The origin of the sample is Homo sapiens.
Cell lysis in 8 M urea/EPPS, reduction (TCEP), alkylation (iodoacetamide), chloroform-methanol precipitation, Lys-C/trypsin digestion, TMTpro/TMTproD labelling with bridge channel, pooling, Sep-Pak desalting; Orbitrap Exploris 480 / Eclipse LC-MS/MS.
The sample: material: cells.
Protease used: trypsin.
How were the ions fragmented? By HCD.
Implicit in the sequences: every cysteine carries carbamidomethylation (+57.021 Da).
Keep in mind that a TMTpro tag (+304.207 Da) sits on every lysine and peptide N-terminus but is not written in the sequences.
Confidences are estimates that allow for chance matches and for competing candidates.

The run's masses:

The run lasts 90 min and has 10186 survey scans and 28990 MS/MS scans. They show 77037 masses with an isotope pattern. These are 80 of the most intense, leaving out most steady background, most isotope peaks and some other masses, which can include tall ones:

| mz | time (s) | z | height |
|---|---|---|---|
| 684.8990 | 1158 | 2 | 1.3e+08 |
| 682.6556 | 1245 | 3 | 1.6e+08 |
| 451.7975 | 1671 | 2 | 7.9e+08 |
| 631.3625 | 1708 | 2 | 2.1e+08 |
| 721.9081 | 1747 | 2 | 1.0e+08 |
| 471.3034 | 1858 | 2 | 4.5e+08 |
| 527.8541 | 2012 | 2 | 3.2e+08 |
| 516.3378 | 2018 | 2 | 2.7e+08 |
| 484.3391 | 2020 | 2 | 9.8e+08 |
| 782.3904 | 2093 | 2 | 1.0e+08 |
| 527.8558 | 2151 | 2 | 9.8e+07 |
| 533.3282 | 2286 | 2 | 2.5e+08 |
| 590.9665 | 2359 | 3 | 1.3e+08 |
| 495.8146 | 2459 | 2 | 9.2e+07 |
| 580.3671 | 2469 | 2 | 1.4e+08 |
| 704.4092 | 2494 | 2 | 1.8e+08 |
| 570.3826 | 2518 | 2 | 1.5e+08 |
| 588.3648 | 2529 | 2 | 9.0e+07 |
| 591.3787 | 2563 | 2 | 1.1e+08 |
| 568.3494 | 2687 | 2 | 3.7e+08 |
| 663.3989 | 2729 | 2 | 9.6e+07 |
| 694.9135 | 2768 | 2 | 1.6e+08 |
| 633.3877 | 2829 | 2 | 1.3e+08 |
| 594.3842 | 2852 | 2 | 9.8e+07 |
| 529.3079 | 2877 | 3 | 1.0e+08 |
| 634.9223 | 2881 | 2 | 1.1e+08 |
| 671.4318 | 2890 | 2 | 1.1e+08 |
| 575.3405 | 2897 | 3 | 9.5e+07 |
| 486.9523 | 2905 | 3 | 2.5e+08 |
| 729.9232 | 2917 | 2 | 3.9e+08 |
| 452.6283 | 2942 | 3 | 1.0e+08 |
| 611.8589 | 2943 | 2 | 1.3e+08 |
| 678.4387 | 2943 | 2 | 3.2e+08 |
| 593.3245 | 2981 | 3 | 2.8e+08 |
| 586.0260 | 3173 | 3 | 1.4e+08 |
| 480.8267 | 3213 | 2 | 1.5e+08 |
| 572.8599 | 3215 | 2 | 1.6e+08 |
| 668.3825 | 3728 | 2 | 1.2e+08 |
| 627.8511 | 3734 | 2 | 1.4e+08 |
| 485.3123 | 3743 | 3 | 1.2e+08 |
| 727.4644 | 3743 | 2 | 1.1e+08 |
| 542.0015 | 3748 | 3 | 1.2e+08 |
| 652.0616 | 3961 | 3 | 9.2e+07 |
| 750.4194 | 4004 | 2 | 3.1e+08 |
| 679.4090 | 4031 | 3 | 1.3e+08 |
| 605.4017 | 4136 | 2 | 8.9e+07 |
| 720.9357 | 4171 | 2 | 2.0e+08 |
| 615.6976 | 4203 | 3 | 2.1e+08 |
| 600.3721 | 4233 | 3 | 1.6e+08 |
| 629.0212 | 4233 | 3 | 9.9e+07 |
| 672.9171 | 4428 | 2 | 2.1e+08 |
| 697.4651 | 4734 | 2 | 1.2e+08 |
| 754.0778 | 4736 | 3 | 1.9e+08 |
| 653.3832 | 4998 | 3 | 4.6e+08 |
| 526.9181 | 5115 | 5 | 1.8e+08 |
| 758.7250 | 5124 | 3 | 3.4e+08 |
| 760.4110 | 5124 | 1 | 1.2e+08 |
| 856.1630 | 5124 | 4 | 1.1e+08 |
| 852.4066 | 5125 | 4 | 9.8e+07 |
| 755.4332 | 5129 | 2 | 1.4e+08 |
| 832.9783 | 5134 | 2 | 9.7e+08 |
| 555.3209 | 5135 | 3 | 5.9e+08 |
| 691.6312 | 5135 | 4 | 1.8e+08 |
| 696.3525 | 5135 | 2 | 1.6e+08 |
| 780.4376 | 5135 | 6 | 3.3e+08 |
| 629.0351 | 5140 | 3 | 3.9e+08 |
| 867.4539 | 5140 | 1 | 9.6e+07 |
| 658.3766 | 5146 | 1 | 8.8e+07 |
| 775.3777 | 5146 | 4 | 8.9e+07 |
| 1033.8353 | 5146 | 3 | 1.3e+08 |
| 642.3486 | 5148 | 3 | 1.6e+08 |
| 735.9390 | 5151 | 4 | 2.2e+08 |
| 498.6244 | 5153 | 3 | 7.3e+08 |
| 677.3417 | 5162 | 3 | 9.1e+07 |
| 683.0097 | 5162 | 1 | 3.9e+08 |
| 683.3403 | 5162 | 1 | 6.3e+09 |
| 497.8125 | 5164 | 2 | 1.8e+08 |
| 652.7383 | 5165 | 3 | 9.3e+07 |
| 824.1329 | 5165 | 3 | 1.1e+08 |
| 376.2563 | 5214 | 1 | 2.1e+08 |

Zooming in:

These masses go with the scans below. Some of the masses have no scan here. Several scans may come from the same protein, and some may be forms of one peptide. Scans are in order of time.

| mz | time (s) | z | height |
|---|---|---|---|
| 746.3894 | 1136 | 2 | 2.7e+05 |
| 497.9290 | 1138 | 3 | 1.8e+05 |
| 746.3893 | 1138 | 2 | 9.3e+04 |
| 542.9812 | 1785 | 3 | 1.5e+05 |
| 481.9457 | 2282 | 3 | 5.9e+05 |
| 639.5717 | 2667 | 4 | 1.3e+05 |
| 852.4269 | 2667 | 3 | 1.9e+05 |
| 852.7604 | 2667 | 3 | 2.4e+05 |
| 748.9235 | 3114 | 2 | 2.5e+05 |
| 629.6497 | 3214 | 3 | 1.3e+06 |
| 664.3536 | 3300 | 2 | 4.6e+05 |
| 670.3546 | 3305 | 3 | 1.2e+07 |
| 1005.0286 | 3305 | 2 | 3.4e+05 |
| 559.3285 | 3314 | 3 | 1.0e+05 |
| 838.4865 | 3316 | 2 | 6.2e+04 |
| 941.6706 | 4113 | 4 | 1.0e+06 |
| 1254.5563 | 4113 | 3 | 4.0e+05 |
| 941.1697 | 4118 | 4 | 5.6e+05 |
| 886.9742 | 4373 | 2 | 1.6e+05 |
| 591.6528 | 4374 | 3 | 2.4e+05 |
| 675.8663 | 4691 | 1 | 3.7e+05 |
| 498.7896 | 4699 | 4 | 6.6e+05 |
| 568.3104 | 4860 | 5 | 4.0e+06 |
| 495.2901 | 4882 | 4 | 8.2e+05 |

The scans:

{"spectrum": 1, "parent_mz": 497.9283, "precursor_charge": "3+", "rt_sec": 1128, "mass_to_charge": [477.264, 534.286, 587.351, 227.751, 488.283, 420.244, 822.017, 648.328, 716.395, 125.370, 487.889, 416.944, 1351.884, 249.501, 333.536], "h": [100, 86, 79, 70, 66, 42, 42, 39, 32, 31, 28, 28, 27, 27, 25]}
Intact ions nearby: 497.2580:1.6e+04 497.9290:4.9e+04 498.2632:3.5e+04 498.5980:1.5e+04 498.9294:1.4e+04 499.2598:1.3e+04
Top hit: DGGNQEVEIAR
Chance of being right: 0.99
Other candidates: none
Annotated peaks:
b1 420.244
b2 477.264
y4 488.283
b3 534.286
y5 587.351
b4 648.328
y6 716.395

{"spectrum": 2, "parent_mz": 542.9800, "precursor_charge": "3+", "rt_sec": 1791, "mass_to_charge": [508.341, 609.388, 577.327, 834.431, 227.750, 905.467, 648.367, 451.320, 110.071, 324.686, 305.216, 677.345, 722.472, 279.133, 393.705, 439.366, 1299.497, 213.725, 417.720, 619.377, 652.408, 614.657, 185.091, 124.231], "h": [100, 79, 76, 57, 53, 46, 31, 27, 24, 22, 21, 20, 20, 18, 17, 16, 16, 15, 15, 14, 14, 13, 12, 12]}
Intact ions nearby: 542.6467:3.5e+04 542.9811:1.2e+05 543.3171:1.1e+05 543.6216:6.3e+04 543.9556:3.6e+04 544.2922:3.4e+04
Top hit: SQGAEGALTGK
Chance of being right: 0.99
Other candidates: none
Annotated peaks:
intact tag 305.216
y1 451.320
y2 508.341
b3 577.327
y3 609.388
b4 648.367
y4 722.472
b6 834.431
b7 905.467

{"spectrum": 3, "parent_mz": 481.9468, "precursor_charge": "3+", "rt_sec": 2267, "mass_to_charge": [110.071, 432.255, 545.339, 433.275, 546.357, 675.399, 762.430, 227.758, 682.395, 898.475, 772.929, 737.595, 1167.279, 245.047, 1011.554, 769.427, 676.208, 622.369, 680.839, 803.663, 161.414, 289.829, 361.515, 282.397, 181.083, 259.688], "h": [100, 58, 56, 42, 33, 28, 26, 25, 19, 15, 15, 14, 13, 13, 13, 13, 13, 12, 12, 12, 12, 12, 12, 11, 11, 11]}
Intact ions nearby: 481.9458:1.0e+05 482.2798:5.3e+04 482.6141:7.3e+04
Top hit: QLESHLSLGR
Chance of being right: 0.99
Other candidates: none
Annotated peaks:
Imm-H 110.071
y4 432.255
b1 433.275
y5 545.339
b2 546.357
b3 675.399
y6 682.395
b4 762.430
y7 769.427
y8 898.475
y9 1011.554

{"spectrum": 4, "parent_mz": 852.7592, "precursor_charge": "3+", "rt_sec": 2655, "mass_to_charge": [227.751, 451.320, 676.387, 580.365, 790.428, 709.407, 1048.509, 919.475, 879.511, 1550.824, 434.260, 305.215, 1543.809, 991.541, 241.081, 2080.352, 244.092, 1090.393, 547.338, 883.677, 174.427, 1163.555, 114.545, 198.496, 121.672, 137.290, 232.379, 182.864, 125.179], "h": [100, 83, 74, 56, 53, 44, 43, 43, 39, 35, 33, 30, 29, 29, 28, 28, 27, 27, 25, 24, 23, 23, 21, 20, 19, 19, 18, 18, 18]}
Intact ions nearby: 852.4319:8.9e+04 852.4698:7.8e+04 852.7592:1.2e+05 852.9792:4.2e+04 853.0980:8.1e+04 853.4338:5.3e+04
Top hit: ELENEENQEEQGLEEK via the M+1 peak
Chance of being right: 0.95
Other candidates: none
Annotated peaks:
internal EN 244.092
intact tag 305.215
b1 434.260
y1 451.320
b2 547.338
y2 580.365
b3 676.387
y3 709.407
b4 790.428
y5 879.511
b5 919.475
b6 1048.509

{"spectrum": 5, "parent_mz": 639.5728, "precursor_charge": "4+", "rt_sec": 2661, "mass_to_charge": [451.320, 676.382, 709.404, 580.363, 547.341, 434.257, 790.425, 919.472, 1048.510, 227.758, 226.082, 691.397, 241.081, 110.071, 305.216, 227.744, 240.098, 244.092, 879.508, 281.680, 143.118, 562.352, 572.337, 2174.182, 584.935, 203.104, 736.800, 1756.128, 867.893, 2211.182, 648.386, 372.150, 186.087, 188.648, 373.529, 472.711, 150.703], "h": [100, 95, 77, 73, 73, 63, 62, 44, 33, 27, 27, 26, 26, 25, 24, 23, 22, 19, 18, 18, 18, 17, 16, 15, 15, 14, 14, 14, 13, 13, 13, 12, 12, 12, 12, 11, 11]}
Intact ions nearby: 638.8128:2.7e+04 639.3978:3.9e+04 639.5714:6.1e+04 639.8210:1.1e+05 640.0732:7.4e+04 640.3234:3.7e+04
Top hit: ELENEENQEEQGLEEK
Chance of being right: 0.99
Other candidates: none
Annotated peaks:
internal QG 186.087
internal EN-H2O 226.082
internal EN 244.092
y2-H2O++ 281.680
intact tag 305.216
internal ENQ 372.150
b1 434.257
y1 451.320
b2 547.341
y2-H2O 562.352
y2 580.363
a3 648.386
b3 676.382
y3-H2O 691.397
y3 709.404
b4 790.425
y5 879.508
b5 919.472
b6 1048.510

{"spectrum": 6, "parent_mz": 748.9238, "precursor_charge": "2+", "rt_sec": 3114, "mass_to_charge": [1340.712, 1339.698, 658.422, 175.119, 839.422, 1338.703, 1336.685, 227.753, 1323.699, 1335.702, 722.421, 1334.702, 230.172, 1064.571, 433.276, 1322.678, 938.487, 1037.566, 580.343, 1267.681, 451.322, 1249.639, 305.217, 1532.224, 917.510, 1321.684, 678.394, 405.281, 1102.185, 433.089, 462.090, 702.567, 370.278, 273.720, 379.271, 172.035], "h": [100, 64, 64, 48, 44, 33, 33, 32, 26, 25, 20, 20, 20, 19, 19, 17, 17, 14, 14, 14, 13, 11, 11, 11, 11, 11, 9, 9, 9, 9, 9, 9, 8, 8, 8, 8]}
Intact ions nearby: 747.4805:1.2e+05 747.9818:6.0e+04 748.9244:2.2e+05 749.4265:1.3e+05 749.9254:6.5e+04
Top hit: QFSGDVVLTAR
Chance of being right: 0.99
Other candidates: none
Annotated peaks:
y1 175.119
a1 405.281
b1 433.276
b2 580.343
y6 658.422
b5 839.422
y9 917.510
b6 938.487
b7 1037.566
y10 1064.571

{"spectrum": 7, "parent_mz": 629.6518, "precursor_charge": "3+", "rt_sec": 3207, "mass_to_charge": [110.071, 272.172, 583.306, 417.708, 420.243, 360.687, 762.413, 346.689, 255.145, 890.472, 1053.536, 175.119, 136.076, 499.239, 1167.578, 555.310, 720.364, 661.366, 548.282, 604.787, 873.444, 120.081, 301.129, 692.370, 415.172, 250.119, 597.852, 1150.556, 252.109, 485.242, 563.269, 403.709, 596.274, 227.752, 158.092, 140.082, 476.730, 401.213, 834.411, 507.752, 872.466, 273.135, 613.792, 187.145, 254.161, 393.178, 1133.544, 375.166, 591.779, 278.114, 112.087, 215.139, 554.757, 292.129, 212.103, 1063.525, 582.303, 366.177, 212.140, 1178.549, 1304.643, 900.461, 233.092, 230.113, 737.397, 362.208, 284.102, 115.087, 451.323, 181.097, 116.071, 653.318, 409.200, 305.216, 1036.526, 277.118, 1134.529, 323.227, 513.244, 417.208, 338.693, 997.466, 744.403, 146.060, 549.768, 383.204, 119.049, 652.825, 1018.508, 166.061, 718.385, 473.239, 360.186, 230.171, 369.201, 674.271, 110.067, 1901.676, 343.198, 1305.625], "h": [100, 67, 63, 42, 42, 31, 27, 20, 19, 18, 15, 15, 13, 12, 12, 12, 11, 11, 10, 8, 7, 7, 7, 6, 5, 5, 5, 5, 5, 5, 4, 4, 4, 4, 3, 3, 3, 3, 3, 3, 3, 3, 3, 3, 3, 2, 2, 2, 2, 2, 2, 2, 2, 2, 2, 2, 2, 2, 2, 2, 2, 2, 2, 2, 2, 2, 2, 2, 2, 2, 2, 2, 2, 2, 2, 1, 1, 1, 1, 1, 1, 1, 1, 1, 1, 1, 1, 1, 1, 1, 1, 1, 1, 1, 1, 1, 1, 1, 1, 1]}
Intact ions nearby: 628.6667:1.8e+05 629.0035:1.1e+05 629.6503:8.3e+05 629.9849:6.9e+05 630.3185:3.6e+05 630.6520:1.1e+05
Top hit: DYHNYQTLFEPR
Chance of being right: 0.99
Other candidates: none
Annotated peaks:
Imm-H 110.071
Imm-R-NH3 112.087
Imm-F 120.081
Imm-Y 136.076
y1-NH3 158.092
y1 175.119
internal TL-CO 187.145
internal QT-H2O 212.103
internal TL 215.139
internal QT 230.113
internal NY-CO 250.119
internal HN 252.109
y2-H2O 254.161
y2-NH3 255.145
y2 272.172
internal YH-CO 273.135
internal FE 277.118
internal NY 278.114
internal YQ 292.129
internal YH 301.129
intact tag 305.216
internal QTL 343.198
b3++ 360.687
internal TLF 362.208
internal YQT-H2O 375.166
y3-H2O 383.204
internal YQT 393.178
y3 401.213
b4-NH3++ 409.200
internal YHN 415.172
b4++ 417.708
b1 420.243
b5++ 499.239
y4 548.282
b6-NH3++ 554.757
a2 555.310
b6++ 563.269
b2 583.306
b7-H2O++ 604.787
b7++ 613.792
y10++ 652.825
y5 661.366
a3 692.370
b3 720.364
y6-H2O 744.403
y6 762.413
b4 834.411
y7-H2O 872.466
y7-NH3 873.444
y7 890.472
b5 997.466
y8 1053.536
y9-NH3 1150.556
y9 1167.578
y10 1304.643

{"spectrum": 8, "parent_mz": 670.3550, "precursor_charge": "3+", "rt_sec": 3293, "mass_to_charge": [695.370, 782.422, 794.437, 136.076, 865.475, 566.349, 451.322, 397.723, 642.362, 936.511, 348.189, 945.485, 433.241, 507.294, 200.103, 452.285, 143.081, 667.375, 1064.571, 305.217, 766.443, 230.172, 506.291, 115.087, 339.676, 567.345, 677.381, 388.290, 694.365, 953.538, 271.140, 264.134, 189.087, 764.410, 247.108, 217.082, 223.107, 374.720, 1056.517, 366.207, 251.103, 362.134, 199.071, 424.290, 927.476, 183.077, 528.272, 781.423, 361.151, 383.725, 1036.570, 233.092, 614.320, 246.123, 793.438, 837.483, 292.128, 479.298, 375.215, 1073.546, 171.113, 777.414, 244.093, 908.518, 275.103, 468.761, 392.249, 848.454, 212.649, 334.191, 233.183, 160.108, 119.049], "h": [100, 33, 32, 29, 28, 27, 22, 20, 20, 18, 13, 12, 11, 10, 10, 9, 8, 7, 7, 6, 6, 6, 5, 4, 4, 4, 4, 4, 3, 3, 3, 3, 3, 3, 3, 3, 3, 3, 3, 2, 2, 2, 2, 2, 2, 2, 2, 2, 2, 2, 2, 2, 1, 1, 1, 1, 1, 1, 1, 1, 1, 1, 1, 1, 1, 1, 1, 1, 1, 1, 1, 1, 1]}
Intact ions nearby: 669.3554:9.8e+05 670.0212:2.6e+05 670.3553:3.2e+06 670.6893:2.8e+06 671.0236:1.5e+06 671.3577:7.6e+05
Top hit: FNEVAAQYSEDK
Chance of being right: 0.99
Other candidates: none
Annotated peaks:
internal AA-CO 115.087
Imm-Y 136.076
internal AA 143.081
internal VA 171.113
internal SE-CO 189.087
internal SE-H2O 199.071
internal AQ 200.103
internal SE 217.082
internal YS-CO 223.107
internal YS-H2O 233.092
internal NE 244.093
internal YS 251.103
internal QY-CO 264.134
internal AAQ 271.140
internal QY 292.128
intact tag 305.217
a1 424.290
y1 451.322
b1 452.285
y6-H2O++ 528.272
y2 566.349
a3 667.375
y3-H2O 677.381
b3 695.370
y4-H2O 764.410
a4 766.443
b4-NH3 777.414
y4 782.422
b4 794.437
a5 837.483
b5-NH3 848.454
b5 865.475
a6 908.518
y5-H2O 927.476
b6 936.511
y5 945.485
a7 1036.570
y6-NH3 1056.517
b7 1064.571
y6 1073.546

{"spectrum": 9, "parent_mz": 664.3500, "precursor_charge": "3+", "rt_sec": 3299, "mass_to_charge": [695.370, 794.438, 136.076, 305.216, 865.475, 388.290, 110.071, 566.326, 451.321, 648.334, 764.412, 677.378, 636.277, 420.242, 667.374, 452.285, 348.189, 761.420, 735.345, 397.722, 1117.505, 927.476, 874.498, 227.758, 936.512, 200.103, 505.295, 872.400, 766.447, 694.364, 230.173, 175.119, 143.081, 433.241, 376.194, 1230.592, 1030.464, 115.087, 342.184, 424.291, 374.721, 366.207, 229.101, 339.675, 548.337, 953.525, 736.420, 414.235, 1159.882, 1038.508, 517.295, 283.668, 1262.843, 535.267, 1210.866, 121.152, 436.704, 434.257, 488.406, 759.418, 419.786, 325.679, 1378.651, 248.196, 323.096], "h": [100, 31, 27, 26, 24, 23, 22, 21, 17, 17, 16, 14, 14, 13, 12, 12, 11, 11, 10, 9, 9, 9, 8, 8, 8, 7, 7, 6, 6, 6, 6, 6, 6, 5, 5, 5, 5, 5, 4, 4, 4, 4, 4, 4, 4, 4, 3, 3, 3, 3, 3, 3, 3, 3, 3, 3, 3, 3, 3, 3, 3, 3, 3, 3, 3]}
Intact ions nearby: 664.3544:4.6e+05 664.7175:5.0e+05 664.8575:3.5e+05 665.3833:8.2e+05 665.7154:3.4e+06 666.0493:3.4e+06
Against scan 8, the neutral mass is about 18.01 Da lighter. Recurring here: that scan's b1, b3, b4, b5, b6 and y1. Shifted by that mass: that scan's y2 to 548.337, y4 to 764.412, y5 to 927.476.
Top hit: FNEVAAQYSED(-h2o)K
Chance of being right: 0.65
Other candidates: FNEVAAQYSE(-h2o)DK (0.15); FNEVAAQYS(-h2o)EDK (0.05)
These differ only in where the modification sits.
Annotated peaks (first sequence):
internal AA-CO 115.087
Imm-Y 136.076
internal AA 143.081
internal AQ 200.103
intact tag 305.216
a1 424.291
y1 451.321
b1 452.285
y2 548.337
b2 566.326
a3 667.374
y3 677.378
b3 695.370
y4 764.412
a4 766.447
b4 794.438
b5 865.475
y5 927.476
b6 936.512
y6-NH3 1038.508

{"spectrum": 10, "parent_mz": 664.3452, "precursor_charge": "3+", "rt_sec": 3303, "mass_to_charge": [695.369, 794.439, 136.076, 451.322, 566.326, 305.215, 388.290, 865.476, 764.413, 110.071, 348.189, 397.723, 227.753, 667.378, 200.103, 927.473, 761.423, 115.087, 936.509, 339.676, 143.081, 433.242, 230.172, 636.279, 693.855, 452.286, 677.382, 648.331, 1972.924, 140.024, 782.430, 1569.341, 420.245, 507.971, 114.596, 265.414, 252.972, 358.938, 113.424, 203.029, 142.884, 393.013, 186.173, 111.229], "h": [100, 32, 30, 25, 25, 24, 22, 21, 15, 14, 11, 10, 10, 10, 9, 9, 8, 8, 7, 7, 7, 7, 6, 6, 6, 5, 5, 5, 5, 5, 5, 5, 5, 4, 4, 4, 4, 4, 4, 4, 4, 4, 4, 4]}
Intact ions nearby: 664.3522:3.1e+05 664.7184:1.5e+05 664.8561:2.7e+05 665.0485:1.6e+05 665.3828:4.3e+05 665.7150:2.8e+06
Top hit: FNEVAAQYSED(-h2o)K
Chance of being right: 0.35
Other candidates: FNEVAAQYSE(-h2o)DK (0.35); FNEVAAQYS(-h2o)EDK (0.20)
These differ only in where the modification sits.
Annotated peaks (first sequence):
internal AA-CO 115.087
Imm-Y 136.076
internal AA 143.081
internal AQ 200.103
intact tag 305.215
y1 451.322
b1 452.286
b2 566.326
a3 667.378
y3 677.382
b3 695.369
y4 764.413
b4 794.439
b5 865.476
y5 927.473
b6 936.509

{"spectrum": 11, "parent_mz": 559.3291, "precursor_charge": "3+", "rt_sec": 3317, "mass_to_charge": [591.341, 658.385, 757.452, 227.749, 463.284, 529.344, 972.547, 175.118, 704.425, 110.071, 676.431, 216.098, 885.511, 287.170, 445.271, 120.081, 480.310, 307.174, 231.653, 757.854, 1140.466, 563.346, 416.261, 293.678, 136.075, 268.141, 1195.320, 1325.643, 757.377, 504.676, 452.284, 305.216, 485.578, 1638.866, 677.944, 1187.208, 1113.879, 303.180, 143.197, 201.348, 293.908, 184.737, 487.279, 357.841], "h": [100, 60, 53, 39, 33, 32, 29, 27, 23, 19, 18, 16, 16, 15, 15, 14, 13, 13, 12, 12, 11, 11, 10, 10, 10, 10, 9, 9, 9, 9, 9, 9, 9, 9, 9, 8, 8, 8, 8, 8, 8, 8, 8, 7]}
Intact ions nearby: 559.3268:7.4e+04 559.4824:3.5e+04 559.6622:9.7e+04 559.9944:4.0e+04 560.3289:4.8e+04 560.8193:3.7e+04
Top hit: GTQLSQVEILQR
Chance of being right: 0.99
Other candidates: none
Annotated peaks:
y1 175.118
internal SQ 216.098
y2 303.180
intact tag 305.216
y3 416.261
b2-H2O 445.271
b2 463.284
y4 529.344
a3 563.346
b3 591.341
y5 658.385
a4 676.431
b4 704.425
y6 757.452
y7 885.511
y8 972.547

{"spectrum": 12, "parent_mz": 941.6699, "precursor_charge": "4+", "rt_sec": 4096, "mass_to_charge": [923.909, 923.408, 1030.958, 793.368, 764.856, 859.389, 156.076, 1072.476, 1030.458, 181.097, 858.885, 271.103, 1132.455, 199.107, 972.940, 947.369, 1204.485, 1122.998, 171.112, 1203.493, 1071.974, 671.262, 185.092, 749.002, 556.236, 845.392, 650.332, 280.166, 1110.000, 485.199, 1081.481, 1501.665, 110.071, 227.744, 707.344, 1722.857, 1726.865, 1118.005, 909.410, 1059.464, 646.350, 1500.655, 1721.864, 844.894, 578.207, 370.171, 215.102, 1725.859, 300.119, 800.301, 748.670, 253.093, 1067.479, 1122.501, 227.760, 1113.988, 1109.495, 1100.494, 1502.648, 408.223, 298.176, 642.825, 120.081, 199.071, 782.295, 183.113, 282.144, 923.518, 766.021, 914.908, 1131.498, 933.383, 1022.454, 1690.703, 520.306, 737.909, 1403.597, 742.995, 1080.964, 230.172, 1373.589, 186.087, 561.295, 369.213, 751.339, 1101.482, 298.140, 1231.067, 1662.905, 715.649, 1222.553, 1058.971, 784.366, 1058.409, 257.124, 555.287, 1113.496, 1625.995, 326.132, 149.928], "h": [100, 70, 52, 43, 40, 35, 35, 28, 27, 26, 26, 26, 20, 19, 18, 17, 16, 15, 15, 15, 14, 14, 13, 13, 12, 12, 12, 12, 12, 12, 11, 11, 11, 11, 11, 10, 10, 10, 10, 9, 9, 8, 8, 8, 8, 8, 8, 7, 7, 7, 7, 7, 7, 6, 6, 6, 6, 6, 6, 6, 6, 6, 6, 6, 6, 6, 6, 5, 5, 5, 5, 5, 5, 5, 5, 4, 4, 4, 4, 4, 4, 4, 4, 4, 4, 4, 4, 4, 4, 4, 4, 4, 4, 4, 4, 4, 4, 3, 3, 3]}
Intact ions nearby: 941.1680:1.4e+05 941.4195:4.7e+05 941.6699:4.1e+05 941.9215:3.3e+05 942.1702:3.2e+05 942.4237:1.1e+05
Top hit: TEDSIRDYEDGMEVDTTPTVAGQFEDADVDH via the M+2 peak
Chance of being right: 0.99
Other candidates: none
Annotated peaks:
Imm-H 110.071
Imm-F 120.081
y1 156.076
internal VA 171.112
internal TP-H2O 181.097
internal GQ 186.087
internal TP 199.107
internal VD 215.102
y2-H2O 253.093
internal AGQ 257.124
y2 271.103
internal PTV-H2O 280.166
internal PTV 298.176
internal PTVA 369.213
y3 370.171
y4 485.199
y5 556.236
b7++ 561.295
b8++ 642.825
b3 650.332
y6 671.262
b9++ 707.344
b10++ 764.856
y7-H2O 782.295
b11-H2O++ 784.366
b11++ 793.368
y7 800.301
b12++ 858.885
b12++ iso1 859.389
b13++ 923.408
b13++ iso1 923.909
y8 947.369
b14++ 972.940
b15++ 1030.458
b15++ iso1 1030.958
y9-NH3 1058.409
b16-H2O++ 1071.974
b16-NH3++ 1072.476
b17-H2O++ 1122.501
b17-NH3++ 1122.998
b17++ 1131.498
y10 1132.455
y11 1203.493
y13 1403.597
y14 1500.655
y14 iso1 1501.665

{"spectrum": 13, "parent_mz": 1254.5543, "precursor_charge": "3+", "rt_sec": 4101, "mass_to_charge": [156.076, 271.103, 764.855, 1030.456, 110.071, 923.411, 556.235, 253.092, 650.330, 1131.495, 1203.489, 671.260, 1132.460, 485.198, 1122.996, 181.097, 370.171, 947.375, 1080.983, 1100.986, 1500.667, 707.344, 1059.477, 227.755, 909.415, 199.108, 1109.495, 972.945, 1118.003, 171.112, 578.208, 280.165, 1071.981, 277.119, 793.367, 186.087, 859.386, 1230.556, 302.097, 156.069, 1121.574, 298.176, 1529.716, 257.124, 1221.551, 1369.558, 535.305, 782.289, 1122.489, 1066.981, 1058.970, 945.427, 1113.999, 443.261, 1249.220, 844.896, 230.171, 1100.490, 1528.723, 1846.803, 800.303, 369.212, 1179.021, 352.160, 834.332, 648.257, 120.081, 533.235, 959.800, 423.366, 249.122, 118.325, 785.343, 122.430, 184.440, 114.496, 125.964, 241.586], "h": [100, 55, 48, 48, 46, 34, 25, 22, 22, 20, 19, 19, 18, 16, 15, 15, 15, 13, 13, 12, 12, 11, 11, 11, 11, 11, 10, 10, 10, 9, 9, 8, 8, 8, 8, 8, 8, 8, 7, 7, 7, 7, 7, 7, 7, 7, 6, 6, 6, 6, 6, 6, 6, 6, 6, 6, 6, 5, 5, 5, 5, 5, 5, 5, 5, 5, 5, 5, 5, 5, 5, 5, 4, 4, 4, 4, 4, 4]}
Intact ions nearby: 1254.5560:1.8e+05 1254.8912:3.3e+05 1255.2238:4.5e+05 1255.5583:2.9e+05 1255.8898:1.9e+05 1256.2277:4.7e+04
Top hit: TEDSIRDYEDGMEVDTTPTVAGQFEDADVDH
Chance of being right: 0.99
Other candidates: none
Annotated peaks:
Imm-H 110.071
Imm-F 120.081
y1 156.076
internal VA 171.112
internal TP-H2O 181.097
internal GQ 186.087
internal TP 199.108
internal FE-CO 249.122
y2-H2O 253.092
internal AGQ 257.124
y2 271.103
internal FE 277.119
internal PTV-H2O 280.165
internal PTV 298.176
internal EDG 302.097
y3-H2O 352.160
internal PTVA 369.212
y3 370.171
y4 485.198
b2 535.305
y5 556.235
b3 650.330
y6 671.260
b9++ 707.344
b10++ 764.855
y7-H2O 782.289
b11++ 793.367
y7 800.303
b13++ 923.411
y8 947.375
b14++ 972.945
b15++ 1030.456
b16-H2O++ 1071.981
b16++ 1080.983
b7 1121.574
b17-H2O++ 1122.489
b17-NH3++ 1122.996
b17++ 1131.495
y10 1132.460
y11 1203.489
b19-H2O++ 1221.551
b19++ 1230.556
y25-H2O++ 1369.558
y14 1500.667
b10 1528.723
b10 iso1 1529.716

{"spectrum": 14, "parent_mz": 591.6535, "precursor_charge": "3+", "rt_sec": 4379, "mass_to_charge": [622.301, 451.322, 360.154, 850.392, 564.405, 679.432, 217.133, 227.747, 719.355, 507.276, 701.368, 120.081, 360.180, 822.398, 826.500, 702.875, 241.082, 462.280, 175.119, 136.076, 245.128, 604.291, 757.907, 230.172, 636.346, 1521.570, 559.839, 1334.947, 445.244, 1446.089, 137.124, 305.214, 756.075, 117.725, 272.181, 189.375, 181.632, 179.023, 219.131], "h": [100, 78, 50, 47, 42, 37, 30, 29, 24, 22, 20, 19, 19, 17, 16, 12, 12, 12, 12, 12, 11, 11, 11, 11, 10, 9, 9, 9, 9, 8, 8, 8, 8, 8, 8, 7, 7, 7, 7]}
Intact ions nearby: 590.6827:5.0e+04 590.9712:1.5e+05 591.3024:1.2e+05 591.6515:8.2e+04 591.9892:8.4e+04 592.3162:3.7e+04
Top hit: SDDPMPFDIK
Chance of being right: 0.99
Other candidates: none
Annotated peaks:
Imm-F 120.081
internal PF-CO 217.133
internal PF 245.128
intact tag 305.214
internal PFD 360.154
y1 451.322
y5++ 462.280
b2 507.276
y2 564.405
b3-H2O 604.291
b3 622.301
y3 679.432
b4 719.355
a5 822.398
y4 826.500
b5 850.392

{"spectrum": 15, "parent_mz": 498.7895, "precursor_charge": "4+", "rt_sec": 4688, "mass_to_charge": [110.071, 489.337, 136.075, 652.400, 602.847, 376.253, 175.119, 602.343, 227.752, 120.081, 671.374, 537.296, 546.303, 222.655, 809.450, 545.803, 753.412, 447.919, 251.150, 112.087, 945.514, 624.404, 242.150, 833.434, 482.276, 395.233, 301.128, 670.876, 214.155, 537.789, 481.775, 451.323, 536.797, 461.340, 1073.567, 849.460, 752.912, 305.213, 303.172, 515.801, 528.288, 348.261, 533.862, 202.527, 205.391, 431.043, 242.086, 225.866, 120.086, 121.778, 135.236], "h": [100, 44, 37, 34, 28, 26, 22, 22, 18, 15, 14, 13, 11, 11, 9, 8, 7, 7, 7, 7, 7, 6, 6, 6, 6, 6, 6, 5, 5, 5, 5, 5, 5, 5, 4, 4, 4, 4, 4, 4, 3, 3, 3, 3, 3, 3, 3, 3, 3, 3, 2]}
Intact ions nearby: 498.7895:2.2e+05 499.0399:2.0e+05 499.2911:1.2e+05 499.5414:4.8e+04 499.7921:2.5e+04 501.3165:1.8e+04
Top hit: AIYHLQLFEELRR
Chance of being right: 0.99
Other candidates: none
Annotated peaks:
Imm-H 110.071
Imm-R-NH3 112.087
Imm-F 120.081
Imm-Y 136.075
y1 175.119
internal LQ-CO 214.155
y3++ 222.655
internal LQ 242.150
internal HL 251.150
internal YH 301.128
intact tag 305.213
a1 348.261
b1 376.253
b4++ 395.233
a2 461.340
y7++ 481.775
y7++ iso1 482.276
b2 489.337
b6++ 515.801
y8-H2O++ 536.797
y8-NH3++ 537.296
y8++ 545.803
y9++ 602.343
y9++ iso1 602.847
a3 624.404
b3 652.400
y10++ 670.876
y6 849.460
y7-NH3 945.514
y8-NH3 1073.567

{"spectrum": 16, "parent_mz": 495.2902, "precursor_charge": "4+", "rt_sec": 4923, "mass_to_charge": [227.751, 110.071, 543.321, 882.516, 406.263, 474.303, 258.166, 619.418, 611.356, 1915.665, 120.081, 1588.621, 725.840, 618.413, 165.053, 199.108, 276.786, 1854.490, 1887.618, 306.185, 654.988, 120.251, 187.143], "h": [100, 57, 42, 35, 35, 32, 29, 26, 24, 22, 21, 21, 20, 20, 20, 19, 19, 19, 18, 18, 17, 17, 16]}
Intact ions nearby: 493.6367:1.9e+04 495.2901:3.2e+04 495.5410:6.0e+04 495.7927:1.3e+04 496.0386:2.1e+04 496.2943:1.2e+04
Top hit: THLPTIESAIHSVLR
Chance of being right: 0.90
Other candidates: none
Annotated peaks:
Imm-H 110.071
y5++ 306.185
b1 406.263
y4 474.303
b2 543.321
y5 611.356
y8 882.516

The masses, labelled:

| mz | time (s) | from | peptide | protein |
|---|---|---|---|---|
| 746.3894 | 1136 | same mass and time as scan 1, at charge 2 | DGGNQEVEIAR | PRKAR2A |
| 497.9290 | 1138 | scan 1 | DGGNQEVEIAR | PRKAR2A |
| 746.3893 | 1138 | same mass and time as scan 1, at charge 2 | DGGNQEVEIAR | PRKAR2A |
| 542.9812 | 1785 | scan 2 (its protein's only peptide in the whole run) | SQGAEGALTGK | EXOG (rests on one peptide) |
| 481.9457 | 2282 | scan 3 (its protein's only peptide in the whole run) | QLESHLSLGR | PEX11B (rests on one peptide) |
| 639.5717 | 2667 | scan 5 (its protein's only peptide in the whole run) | ELENEENQEEQGLEEK | FAM114A1 (rests on one peptide) |
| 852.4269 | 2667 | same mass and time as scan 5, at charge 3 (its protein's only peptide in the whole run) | ELENEENQEEQGLEEK | FAM114A1 (rests on one peptide) |
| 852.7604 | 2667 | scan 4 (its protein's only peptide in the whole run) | ELENEENQEEQGLEEK via the M+1 peak | FAM114A1 (rests on one peptide) |
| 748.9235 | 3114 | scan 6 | QFSGDVVLTAR | CBR3 |
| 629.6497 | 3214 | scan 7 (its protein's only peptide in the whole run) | DYHNYQTLFEPR | NUFIP1 (rests on one peptide) |
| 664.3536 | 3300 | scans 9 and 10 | FNEVAAQYSED(-h2o)K (site uncertain) | PIN4 |
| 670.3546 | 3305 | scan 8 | FNEVAAQYSEDK | PIN4 |
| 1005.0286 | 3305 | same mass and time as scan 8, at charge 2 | FNEVAAQYSEDK | PIN4 |
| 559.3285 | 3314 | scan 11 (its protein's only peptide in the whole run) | GTQLSQVEILQR | ID3 (rests on one peptide) |
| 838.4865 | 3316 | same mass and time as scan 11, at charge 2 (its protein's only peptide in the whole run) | GTQLSQVEILQR | ID3 (rests on one peptide) |
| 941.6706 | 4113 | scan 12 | TEDSIRDYEDGMEVDTTPTVAGQFEDADVDH via the M+2 peak | CLNS1A |
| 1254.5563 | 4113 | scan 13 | TEDSIRDYEDGMEVDTTPTVAGQFEDADVDH | CLNS1A |
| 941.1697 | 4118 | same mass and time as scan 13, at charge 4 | TEDSIRDYEDGMEVDTTPTVAGQFEDADVDH | CLNS1A |
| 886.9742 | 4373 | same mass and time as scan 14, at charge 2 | SDDPMPFDIK | CBR3 |
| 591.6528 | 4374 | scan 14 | SDDPMPFDIK | CBR3 |
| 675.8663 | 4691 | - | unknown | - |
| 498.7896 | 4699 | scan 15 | AIYHLQLFEELRR | PKM |
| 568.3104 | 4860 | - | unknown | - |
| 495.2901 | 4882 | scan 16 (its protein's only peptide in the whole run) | THLPTIESAIHSVLR | IKBIP (rests on one peptide) |

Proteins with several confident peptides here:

- Scans 6 and 14: 2 peptides of Carbonyl reductase [NADPH] 3 (CBR3, O75828). These scans cover residues 28-38 and 97-106 of its 277 residues.